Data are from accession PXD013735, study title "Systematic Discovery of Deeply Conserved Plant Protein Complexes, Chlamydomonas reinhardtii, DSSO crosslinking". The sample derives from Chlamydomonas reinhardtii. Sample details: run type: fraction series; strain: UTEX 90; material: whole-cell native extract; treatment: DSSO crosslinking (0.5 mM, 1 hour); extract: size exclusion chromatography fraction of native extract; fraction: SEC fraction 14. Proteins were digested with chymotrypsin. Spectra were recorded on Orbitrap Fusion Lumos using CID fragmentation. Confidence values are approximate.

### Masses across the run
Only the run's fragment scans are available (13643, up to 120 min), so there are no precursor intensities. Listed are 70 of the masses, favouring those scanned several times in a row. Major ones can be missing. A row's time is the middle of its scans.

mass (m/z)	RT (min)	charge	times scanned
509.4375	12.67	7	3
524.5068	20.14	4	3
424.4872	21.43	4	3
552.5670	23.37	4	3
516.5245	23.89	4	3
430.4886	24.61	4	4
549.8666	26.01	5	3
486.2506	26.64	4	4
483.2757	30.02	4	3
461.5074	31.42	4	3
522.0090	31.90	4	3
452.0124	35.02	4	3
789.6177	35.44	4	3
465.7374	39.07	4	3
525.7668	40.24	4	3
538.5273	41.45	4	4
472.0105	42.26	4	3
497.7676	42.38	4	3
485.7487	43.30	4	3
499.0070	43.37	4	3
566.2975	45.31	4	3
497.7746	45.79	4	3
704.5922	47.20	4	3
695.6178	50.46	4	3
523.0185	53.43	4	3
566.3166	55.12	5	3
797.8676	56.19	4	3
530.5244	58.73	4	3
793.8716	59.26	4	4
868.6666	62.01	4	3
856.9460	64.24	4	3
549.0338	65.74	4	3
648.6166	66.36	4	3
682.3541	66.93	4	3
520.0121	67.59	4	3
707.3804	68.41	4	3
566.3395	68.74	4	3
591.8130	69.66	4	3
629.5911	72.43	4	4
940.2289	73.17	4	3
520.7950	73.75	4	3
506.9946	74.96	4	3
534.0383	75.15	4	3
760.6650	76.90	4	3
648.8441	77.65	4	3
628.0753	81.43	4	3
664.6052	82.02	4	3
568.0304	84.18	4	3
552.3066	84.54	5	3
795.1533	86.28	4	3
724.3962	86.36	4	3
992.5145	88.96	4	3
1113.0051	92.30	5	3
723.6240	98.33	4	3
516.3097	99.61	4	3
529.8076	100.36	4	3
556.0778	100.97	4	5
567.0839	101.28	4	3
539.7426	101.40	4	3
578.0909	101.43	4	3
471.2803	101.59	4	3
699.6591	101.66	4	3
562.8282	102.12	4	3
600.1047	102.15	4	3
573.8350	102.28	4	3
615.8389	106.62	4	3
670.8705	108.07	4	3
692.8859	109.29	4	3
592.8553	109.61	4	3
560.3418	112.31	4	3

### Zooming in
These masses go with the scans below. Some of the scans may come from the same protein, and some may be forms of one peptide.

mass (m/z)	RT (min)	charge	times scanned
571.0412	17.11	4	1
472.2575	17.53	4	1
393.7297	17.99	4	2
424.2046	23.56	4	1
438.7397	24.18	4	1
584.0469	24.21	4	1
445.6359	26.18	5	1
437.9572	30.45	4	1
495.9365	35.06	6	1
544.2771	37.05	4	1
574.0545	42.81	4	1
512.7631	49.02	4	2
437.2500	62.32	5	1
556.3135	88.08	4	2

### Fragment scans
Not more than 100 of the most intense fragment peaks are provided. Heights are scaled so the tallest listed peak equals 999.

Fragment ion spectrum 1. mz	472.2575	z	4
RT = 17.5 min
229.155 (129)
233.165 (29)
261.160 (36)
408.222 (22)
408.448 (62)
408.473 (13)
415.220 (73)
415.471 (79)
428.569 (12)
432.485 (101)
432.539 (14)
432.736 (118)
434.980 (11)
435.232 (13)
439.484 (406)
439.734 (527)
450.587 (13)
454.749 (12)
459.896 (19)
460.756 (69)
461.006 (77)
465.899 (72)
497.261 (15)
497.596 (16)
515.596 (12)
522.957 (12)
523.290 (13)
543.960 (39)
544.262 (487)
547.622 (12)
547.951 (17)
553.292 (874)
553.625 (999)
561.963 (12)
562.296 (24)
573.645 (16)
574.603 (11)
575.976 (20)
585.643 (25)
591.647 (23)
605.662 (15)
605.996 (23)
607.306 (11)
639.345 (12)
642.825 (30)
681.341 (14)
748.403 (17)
Hits:
1. APKPSAGPHKQREC[Carbamidomethyl]LPL: favoured, 65%
Source protein: 40S ribosomal protein S4 (CHLRE_06g308250v5, A8IMP6), if the peptide is right
Peak labels: 229.16: y2 +PL, 639.35: y10 2+, 605.66: y16 3+, 515.60: b14 3+, 553.29: b15 3+ +L, 585.64: b16 3+ +P, 553.63: b15 3+ isotope, 606.00: y16 3+ isotope

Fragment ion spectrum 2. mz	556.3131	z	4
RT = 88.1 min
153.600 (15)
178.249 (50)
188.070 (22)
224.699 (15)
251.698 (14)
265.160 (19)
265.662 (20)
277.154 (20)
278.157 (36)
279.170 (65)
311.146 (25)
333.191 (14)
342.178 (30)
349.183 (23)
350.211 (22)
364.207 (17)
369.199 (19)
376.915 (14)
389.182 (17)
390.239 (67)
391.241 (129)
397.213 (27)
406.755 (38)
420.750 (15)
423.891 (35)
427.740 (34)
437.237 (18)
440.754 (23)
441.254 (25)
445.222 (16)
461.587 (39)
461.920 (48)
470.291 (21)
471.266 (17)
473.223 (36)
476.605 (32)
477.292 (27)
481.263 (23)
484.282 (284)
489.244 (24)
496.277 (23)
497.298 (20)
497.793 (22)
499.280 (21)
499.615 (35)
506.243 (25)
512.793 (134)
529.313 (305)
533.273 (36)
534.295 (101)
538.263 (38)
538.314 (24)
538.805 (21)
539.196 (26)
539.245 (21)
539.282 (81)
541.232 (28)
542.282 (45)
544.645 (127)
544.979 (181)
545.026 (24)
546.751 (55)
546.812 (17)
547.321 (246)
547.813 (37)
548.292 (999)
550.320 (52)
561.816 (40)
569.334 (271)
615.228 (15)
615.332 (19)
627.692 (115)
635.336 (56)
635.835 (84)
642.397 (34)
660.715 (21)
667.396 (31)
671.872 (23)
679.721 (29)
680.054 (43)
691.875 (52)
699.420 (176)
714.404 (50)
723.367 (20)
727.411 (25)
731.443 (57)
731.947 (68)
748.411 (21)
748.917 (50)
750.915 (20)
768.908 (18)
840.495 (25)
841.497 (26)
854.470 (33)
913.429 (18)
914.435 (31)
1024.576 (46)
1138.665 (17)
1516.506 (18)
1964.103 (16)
Hits:
1. GGAGVGKTVLIM[Oxidation]ELINNIAKAH: probable, 90%
Source protein: ATP synthase subunit beta, chloroplastic (atpB, P06541)
Peak labels: 440.75: y8 2+, 497.30: y9 2+ +L, 561.82: y10 2+ +E, 635.34: y11 2+ +M[Oxidation], 423.89: y11 3+, 691.88: y12 2+ +I, 461.59: y12 3+, 748.41: y13 2+ +L, 499.28: y13 3+, 627.69: y17 3+, 660.72: y18 3+ +V, 679.72: y19 3+ +G, 342.18: b5, 727.41: b9, 364.21: b9 2+, 840.50: b10 +L, 420.75: b10 2+, 477.29: b11 2+ +I, 615.33: b13 2+ +M[Oxidation]E, 671.87: b14 2+ +L, 441.25: y8 2+ isotope, 461.92: y12 3+ isotope, 499.62: y13 3+ isotope, 635.84: y11 2+ isotope, 680.05: y19 3+ isotope, 841.50: b10 isotope

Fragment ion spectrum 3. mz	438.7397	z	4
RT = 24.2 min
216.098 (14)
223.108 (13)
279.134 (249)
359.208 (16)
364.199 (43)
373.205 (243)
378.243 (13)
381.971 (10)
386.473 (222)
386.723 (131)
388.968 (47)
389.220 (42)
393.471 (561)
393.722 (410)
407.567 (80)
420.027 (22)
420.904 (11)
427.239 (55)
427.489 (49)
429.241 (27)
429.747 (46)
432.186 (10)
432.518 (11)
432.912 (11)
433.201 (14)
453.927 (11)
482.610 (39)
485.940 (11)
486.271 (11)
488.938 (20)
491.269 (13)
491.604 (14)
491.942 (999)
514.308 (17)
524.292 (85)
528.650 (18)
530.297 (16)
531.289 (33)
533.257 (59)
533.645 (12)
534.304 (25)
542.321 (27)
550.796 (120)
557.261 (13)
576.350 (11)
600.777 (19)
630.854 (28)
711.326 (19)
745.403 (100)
Hits:
1. C[Carbamidomethyl]RVRKVEFGKGGVPY: outside chance, 25%
Source protein: 40S ribosomal protein S4 (CHLRE_06g308250v5, A8IMP6), if the peptide is right
Peak labels: 279.13: y2 +PY, 630.85: b10 2+, 420.90: b10 3+, 491.94: b13 3+ +GGV, 524.29: b14 3+ +P

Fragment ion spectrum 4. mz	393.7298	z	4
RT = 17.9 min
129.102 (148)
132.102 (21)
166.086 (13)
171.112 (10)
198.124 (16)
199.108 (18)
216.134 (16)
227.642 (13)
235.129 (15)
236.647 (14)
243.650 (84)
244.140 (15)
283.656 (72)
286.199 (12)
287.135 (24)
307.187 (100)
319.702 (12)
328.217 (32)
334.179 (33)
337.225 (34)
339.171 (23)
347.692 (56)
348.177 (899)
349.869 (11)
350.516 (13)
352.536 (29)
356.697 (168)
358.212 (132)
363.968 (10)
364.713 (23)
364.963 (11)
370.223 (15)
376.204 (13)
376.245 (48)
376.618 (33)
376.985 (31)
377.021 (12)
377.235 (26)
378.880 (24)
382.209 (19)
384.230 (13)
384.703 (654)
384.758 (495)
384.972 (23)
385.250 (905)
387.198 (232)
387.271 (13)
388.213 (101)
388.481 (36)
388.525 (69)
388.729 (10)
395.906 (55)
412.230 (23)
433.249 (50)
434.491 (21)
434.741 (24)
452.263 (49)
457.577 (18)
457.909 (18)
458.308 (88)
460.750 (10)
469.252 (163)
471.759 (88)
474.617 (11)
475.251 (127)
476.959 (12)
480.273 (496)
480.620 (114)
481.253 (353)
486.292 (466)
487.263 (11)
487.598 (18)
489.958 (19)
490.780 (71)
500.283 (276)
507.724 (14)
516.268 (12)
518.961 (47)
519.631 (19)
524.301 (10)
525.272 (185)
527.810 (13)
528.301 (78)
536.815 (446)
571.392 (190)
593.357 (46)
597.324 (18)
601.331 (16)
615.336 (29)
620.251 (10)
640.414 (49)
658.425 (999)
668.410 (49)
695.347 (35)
Hits:
1. RTEIIIRATRTQN: favoured, 65%
Source protein: 40S ribosomal protein S3 (CHLRE_02g102250v5, A0A2K3E2C7), if the peptide is right
Peak labels: 480.27: y8 2+, 536.82: y9 2+ +I, 358.21: y9 3+, 593.36: y10 2+ +I, 395.91: y10 3+, 387.20: b3 +RTE, 500.28: b4 +I, 307.19: b5 2+ +I, 480.62: b12 3+, 471.76: y8-NH3 2+, 527.81: y9-H2O 2+, 528.30: y9-NH3 2+, 487.26: internal-TRTQ

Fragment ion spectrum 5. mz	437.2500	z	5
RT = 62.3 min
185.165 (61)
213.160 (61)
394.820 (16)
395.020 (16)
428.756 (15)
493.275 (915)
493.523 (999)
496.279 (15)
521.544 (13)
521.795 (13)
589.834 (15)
Hits:
1. VLPGELAKHAVSEGTKAVTKF: uncertain, 60%
Source protein: Histone H2B.3 (P54346) (or a close relative), if the peptide is right
Peak labels: 394.82: y19 5+, 213.16: b2 +VL, 496.28: b5 +PGE, 185.17: a2, 395.02: y19 5+ isotope

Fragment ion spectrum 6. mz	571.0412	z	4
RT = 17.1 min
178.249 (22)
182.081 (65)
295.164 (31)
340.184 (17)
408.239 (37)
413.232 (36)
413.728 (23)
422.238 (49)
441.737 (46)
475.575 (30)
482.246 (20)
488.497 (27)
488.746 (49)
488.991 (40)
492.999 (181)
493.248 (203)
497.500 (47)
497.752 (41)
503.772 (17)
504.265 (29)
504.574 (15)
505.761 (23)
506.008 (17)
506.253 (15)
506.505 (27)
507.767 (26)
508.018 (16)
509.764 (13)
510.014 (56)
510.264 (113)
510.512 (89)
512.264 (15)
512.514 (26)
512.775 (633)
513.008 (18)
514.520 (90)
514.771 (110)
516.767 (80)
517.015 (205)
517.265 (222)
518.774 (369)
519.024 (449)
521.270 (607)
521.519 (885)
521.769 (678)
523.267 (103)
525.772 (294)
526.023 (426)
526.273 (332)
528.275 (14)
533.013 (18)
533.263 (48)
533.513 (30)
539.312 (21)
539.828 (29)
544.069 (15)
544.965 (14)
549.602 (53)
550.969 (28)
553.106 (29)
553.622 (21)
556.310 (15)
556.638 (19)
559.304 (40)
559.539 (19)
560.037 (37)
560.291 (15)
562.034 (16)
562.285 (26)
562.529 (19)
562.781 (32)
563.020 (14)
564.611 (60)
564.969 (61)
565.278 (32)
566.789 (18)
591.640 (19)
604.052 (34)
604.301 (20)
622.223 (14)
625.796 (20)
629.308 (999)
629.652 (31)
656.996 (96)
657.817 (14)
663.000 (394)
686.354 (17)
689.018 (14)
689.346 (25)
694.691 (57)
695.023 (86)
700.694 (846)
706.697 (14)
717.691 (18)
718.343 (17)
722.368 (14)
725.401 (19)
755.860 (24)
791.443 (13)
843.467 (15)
Hits:
1. GGNRGRGQVYPDGKKSNNTIY: probable, 90%
Source protein: Cytochrome f (petA, P23577)
Peak labels: 182.08: y1 +Y, 295.16: y2 +I, 512.78: y9 2+, 441.74: b9 2+, 523.27: b10 2+ +Y, 629.31: b12 2+ +PD, 657.82: b13 2+ +G, 663.00: b19 3+, 700.69: b20 3+ +I, 503.77: y9-H2O 2+, 504.27: y9-NH3 2+, 566.79: precursor-NH3 4+

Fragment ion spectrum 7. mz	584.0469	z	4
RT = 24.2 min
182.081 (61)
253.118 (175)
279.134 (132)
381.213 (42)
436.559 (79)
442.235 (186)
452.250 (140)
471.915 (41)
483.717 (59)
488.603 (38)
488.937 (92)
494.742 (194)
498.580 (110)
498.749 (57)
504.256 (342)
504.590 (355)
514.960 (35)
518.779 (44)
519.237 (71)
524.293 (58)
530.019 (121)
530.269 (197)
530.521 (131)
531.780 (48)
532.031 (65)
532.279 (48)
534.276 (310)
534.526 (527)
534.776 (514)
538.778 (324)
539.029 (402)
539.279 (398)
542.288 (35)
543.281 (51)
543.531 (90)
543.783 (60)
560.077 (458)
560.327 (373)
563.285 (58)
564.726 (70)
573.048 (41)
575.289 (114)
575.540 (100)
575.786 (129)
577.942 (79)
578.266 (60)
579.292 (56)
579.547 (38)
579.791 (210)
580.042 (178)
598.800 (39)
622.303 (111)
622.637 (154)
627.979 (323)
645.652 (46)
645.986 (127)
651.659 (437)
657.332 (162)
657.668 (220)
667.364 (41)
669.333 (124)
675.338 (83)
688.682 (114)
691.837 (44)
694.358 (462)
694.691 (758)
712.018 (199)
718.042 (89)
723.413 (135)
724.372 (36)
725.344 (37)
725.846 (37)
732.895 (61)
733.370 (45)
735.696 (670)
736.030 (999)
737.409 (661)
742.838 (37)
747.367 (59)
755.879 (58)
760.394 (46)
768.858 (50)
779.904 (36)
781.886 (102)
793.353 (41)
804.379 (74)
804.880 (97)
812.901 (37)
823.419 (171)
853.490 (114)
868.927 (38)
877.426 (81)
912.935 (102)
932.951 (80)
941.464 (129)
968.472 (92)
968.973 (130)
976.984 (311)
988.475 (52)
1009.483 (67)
Hits:
1. KAQAAVAC[Carbamidomethyl]RRPDADLEEAKAY: secure, 99%
Source protein: Uncharacterized protein (CHLRE_12g546600v5, A8IYA1)
Peak labels: 182.08: y1 +Y, 253.12: y2 +A, 381.21: y3 +K, 452.25: y4 +A, 823.42: y7 +LEE, 1009.48: y9 +AD, 645.65: y17 3+, 669.33: y18 3+ +A, 712.02: y19 3+ +Q, 735.70: y20 3+ +A, 442.24: b12 3+, 755.88: b14 2+ +AD, 504.26: b14 3+, 941.46: b17 2+ +LEE, 627.98: b17 3+, 976.98: b18 2+ +A, 651.66: b18 3+, 694.36: b19 3+ +K, 718.04: b20 3+ +A, 563.29: y5-H2O, 747.37: b14-NH3 2+, 932.95: b17-NH3 2+, 968.47: b18-NH3 2+, 579.55: precursor-H2O 4+, 579.79: precursor-NH3 4+, 504.59: b14 3+ isotope, 580.04: precursor-NH3 4+ isotope, 694.69: b19 3+ isotope, 736.03: y20 3+ isotope, 968.97: b18-NH3 2+ isotope

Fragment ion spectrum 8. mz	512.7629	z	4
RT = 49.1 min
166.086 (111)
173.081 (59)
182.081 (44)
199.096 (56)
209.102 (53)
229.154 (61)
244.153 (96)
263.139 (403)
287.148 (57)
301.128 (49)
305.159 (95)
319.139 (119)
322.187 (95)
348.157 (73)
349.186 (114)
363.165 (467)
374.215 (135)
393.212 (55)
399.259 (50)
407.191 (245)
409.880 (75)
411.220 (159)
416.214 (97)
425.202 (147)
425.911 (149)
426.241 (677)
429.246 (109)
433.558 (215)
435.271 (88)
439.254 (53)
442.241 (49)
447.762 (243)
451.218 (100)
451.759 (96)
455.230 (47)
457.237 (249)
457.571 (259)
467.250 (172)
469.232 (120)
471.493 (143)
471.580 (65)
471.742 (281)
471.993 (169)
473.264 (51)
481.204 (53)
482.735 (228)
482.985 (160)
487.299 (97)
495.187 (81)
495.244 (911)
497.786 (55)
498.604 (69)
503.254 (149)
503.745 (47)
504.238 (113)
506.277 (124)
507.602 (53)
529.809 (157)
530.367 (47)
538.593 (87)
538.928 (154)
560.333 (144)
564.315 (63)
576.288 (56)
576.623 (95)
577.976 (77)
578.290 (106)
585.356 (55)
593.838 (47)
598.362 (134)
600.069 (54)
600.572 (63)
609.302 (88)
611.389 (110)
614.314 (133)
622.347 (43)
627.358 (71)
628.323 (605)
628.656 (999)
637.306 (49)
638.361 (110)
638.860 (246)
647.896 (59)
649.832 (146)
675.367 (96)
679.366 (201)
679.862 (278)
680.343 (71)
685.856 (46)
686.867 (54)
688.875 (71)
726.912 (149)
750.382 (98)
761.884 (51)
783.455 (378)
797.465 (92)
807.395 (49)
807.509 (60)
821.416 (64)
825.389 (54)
Hits:
1. ARHPGVDPSAPAAAADEIRF: probable, 85%
Source protein: VPS10 domain-containing protein (CHLRE_16g662250v5, A0A2K3CTL8)
Peak labels: 166.09: y1 +F, 322.19: y2 +R, 435.27: y3 +I, 564.32: y4 +E, 750.38: y6 +AD, 821.42: y7 +A, 614.31: b13 2+, 409.88: b13 3+, 649.83: b14 2+ +A, 433.56: b14 3+, 457.24: b15 3+ +A, 538.59: b17 3+ +DE, 576.29: b18 3+ +I, 628.32: b19 3+ +R, 305.16: y2-NH3, 457.57: b15 3+ isotope, 538.93: b17 3+ isotope, 576.62: b18 3+ isotope, 628.66: b19 3+ isotope

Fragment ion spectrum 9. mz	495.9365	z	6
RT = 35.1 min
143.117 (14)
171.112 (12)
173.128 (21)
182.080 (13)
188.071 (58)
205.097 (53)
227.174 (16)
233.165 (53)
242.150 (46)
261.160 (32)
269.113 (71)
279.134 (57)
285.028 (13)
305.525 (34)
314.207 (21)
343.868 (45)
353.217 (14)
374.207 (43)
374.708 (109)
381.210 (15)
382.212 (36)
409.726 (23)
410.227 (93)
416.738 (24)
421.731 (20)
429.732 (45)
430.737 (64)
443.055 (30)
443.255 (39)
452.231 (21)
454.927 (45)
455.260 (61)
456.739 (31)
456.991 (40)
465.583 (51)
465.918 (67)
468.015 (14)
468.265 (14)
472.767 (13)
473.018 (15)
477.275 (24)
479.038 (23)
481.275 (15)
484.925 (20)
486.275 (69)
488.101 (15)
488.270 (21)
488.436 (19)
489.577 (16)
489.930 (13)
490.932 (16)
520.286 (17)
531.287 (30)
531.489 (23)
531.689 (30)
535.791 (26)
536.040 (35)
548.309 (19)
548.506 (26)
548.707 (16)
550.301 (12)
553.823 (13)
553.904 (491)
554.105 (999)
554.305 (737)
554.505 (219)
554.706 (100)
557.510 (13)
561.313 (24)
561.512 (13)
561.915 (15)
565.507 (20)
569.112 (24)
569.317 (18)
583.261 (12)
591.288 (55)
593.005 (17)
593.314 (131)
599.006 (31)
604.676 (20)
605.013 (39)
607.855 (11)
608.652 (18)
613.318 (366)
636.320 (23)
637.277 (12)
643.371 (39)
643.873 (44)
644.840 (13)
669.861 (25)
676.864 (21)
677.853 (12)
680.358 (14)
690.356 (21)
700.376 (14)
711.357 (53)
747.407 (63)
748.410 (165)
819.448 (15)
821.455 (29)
Hits: none found

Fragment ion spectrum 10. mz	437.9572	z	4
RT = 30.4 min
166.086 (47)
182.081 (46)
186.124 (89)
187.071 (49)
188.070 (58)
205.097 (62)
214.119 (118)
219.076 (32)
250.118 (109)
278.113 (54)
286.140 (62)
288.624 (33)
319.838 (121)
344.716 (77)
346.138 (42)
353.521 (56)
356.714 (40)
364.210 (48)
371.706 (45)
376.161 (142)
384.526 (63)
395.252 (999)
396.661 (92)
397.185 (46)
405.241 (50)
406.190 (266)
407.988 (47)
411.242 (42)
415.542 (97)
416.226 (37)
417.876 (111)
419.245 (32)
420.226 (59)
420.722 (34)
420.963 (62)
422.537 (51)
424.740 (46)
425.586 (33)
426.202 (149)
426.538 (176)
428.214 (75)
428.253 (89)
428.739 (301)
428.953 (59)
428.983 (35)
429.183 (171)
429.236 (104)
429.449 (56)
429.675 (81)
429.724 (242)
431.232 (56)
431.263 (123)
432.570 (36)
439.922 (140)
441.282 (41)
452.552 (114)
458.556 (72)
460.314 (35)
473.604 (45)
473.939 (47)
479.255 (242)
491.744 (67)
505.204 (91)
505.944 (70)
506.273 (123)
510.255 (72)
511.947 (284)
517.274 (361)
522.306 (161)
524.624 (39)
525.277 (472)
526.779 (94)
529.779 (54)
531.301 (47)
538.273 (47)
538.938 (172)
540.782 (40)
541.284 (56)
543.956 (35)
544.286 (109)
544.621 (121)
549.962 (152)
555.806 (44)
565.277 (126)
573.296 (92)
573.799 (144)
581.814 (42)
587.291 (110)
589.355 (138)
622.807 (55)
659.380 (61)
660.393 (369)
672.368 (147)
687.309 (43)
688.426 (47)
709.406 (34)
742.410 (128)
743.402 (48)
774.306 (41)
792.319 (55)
Hits:
1. KKDSGDNLVTDAEGHY: probable, 90%
Source protein: TFIIS N-terminal domain-containing protein (CHLRE_10g441000v5, A0A2K3DAI6)
Peak labels: 182.08: y1 +Y, 376.16: y3 +GH, 505.20: y4 +E, 288.62: y5 2+ +A, 346.14: y6 2+ +D, 792.32: y7 +T, 396.66: y7 2+, 429.72: b8 2+, 479.26: b9 2+ +V, 319.84: b9 3+, 529.78: b10 2+ +T, 353.52: b10 3+, 587.29: b11 2+ +D, 622.81: b12 2+ +A, 415.54: b12 3+, 458.56: b13 3+ +E, 774.31: y7-H2O

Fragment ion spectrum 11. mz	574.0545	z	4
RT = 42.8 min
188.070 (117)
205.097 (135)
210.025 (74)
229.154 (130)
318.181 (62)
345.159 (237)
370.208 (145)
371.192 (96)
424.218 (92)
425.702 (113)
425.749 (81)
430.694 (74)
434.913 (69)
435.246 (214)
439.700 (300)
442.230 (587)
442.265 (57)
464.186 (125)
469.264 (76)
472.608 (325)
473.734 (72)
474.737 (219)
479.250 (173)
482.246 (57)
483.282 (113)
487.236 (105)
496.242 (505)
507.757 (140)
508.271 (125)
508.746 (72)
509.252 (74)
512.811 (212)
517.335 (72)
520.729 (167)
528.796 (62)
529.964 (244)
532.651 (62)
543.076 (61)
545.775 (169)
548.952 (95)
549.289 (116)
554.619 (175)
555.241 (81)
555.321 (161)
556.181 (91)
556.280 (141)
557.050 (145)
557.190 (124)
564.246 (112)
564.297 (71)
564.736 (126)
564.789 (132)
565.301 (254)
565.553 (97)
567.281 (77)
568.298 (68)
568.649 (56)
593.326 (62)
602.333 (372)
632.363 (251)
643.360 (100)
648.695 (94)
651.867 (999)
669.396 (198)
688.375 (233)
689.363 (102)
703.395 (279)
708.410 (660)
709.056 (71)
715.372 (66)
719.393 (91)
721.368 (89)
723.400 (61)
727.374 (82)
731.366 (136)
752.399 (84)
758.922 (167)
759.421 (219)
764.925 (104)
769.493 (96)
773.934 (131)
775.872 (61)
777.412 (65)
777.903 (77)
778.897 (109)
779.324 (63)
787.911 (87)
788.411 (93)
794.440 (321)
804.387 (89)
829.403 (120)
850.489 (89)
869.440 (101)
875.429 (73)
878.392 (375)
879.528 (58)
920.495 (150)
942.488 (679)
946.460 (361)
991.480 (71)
Hits:
1. TEM[Oxidation]KESGVIVEKNLSDSKVAL: secure, 99%
Source protein: ATP synthase subunit beta, chloroplastic (atpB, P06541)
Peak labels: 517.34: y5, 632.36: y6 +D, 719.39: y7 +S, 602.33: y11 2+, 651.87: y12 2+ +V, 434.91: y12 3+, 708.41: y13 2+ +I, 472.61: y13 3+, 688.38: y19 3+, 779.32: b7, 878.39: b8 +V, 439.70: b8 2+, 991.48: b9 +I, 496.24: b9 2+, 545.78: b10 2+ +V, 731.37: b13 2+ +EKN, 787.91: b14 2+ +L, 554.62: b15 3+ +S, 721.37: b20 3+, 593.33: y11-H2O 2+, 643.36: y12-NH3 2+, 442.23: b4-CH4SO, 430.69: b8-H2O 2+, 487.24: b9-H2O 2+, 778.90: b14-H2O 2+, 788.41: b14 2+ isotope

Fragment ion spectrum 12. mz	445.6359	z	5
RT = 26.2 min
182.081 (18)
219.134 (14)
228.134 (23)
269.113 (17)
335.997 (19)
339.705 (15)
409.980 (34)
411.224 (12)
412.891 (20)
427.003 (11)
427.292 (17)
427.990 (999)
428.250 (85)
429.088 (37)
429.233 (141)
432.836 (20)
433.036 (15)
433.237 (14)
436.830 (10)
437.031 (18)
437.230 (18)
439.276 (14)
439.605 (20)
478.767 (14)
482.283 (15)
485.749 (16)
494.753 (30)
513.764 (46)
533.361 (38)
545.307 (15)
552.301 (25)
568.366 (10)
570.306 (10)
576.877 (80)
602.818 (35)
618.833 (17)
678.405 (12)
Hits:
1. GRRM[Oxidation]AEIGTPIHDRVTRGW: uncertain, 60%
Source protein: Uncharacterized protein (CHLRE_12g546600v5, A8IYA1), if the peptide is right
Peak labels: 513.76: y8 2+, 570.31: y9 2+ +I, 618.83: y10 2+ +P, 412.89: y10 3+, 494.75: b9 2+, 485.75: b9-H2O 2+, 432.84: precursor-CH4SO 5+, 433.04: precursor-CH4SO 5+ isotope, 433.24: precursor-CH4SO 5+ 2nd isotope

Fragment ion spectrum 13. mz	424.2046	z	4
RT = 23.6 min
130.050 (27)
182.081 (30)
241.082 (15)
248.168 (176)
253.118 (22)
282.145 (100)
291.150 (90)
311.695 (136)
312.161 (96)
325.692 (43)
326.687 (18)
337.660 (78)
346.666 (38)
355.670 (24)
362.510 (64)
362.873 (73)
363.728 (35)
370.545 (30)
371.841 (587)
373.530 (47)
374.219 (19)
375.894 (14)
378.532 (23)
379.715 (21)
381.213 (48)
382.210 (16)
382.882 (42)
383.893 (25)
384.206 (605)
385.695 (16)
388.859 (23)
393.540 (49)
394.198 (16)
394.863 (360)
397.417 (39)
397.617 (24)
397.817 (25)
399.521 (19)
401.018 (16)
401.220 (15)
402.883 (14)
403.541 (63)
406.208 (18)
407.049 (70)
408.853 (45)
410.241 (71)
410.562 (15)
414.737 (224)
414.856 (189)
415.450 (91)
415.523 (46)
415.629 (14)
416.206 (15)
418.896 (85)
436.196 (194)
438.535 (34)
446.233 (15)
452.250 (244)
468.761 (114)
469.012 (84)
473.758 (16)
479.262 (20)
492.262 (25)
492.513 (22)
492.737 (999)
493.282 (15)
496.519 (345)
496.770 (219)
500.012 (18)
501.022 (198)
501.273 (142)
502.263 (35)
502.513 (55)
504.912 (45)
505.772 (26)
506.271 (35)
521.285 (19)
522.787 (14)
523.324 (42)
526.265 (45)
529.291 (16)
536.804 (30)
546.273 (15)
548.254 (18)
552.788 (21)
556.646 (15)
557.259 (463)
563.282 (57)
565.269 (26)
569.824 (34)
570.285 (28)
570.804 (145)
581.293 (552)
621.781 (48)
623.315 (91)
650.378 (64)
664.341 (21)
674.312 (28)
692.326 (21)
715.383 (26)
Compared with scan 7, this peptide measures about 639.37 Da lighter. Recurring here: scan 7's y1, y2, y3 and y4. Shifted by that mass, divided by the ion's charge: scan 7's b14 2+ to 436.20 (b7 2+ here), b17 2+ to 621.78 (b10 2+ here), b17 3+ to 414.86 (b10 3+ here), b18 3+ to 438.54 (b11 3+ here), b20 3+ to 504.91 (b13 3+ here).
Hits:
1. C[Carbamidomethyl]RRPDADLEEAKAY: secure, 99%
Source protein: Uncharacterized protein (CHLRE_12g546600v5, A8IYA1)
Peak labels: 182.08: y1 +Y, 253.12: y2 +A, 381.21: y3 +K, 452.25: y4 +A, 581.29: y5 +E, 291.15: y5 2+, 355.67: y6 2+ +E, 436.20: b7 2+, 492.74: b8 2+ +L, 557.26: b9 2+ +E, 371.84: b9 3+, 621.78: b10 2+ +E, 414.86: b10 3+, 438.54: b11 3+ +A, 504.91: b13 3+ +KA, 563.28: y5-H2O, 282.15: y5-H2O 2+, 692.33: y6-H2O, 346.67: y6-H2O 2+, 548.25: b9-H2O 2+, 565.27: precursor 3+

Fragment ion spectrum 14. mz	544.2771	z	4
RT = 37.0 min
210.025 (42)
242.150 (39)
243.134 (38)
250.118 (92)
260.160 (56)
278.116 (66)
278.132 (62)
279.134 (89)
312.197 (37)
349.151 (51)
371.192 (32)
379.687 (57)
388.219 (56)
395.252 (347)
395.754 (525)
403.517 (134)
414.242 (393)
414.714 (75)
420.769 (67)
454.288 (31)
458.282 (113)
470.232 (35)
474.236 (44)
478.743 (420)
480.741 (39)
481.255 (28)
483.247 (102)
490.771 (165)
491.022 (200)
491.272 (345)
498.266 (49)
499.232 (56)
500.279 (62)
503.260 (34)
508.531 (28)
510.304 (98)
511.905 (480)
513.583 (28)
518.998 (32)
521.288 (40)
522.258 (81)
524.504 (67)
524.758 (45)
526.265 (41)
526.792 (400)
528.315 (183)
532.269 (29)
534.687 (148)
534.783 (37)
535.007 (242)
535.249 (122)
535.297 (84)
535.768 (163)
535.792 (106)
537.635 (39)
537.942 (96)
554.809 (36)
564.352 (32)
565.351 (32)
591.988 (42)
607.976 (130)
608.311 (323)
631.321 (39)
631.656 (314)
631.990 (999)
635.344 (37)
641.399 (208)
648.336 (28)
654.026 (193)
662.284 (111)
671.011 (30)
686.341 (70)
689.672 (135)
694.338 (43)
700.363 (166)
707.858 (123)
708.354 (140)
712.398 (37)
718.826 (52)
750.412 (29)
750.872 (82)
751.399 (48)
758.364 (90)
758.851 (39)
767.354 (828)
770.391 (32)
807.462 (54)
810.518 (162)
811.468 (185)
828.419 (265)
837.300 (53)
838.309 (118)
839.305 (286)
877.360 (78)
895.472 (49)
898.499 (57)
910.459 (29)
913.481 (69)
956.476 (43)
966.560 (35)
Hits:
1. KGLQTLPIDTRFEDHKEM[Oxidation]: probable, 85%
Source protein: TFIIS N-terminal domain-containing protein (CHLRE_10g441000v5, A0A2K3DAI6)
Peak labels: 403.52: y9 3+, 662.28: y10 2+ +D, 718.83: y11 2+ +I, 767.35: y12 2+ +P, 511.91: y12 3+, 528.32: b5, 641.40: b6 +L, 966.56: b9 +PID, 750.41: b13 2+, 510.30: b5-H2O, 312.20: b6-H2O 2+

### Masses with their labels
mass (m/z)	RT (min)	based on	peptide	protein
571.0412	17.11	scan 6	GGNRGRGQVYPDGKKSNNTIY	petA
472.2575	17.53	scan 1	APKPSAGPHKQREC[Carbamidomethyl]LPL (uncertain)	40S ribosomal protein S4 (A8IMP6), if the peptide is right
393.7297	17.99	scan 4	RTEIIIRATRTQN (uncertain)	40S ribosomal protein S3 (A0A2K3E2C7), if the peptide is right
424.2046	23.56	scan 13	C[Carbamidomethyl]RRPDADLEEAKAY	Uncharacterized protein (A8IYA1)
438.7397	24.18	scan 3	C[Carbamidomethyl]RVRKVEFGKGGVPY (only a guess)	40S ribosomal protein S4 (A8IMP6), if the peptide is right
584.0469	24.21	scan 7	KAQAAVAC[Carbamidomethyl]RRPDADLEEAKAY	Uncharacterized protein (A8IYA1)
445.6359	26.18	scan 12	GRRM[Oxidation]AEIGTPIHDRVTRGW (uncertain)	Uncharacterized protein (A8IYA1), if the peptide is right
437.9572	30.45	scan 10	KKDSGDNLVTDAEGHY	TFIIS N-terminal domain-containing protein (A0A2K3DAI6)
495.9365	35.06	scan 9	no label	-
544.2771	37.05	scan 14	KGLQTLPIDTRFEDHKEM[Oxidation]	TFIIS N-terminal domain-containing protein (A0A2K3DAI6)
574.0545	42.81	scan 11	TEM[Oxidation]KESGVIVEKNLSDSKVAL	atpB
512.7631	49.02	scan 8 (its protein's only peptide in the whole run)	ARHPGVDPSAPAAAADEIRF	VPS10 domain-containing protein (A0A2K3CTL8) (rests on one peptide)
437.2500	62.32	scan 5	VLPGELAKHAVSEGTKAVTKF (uncertain)	Histone H2B.3 (P54346) (or a close relative), if the peptide is right
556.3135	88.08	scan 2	GGAGVGKTVLIM[Oxidation]ELINNIAKAH	atpB

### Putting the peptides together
- Scans 2 and 11: 2 peptides of ATP synthase subunit beta, chloroplastic (atpB, P06541). These scans cover residues 162-183 and 204-224 of its 481 residues.
- Scans 7 and 13: 2 peptides of Uncharacterized protein (CHLRE_12g546600v5, A8IYA1). These scans cover residues 265-285 of its 363 residues. Scan 12 may belong here too.
- Scans 10 and 14: 2 peptides of TFIIS N-terminal domain-containing protein (CHLRE_10g441000v5, A0A2K3DAI6). These scans cover residues 262-277 and 347-364 of its 529 residues.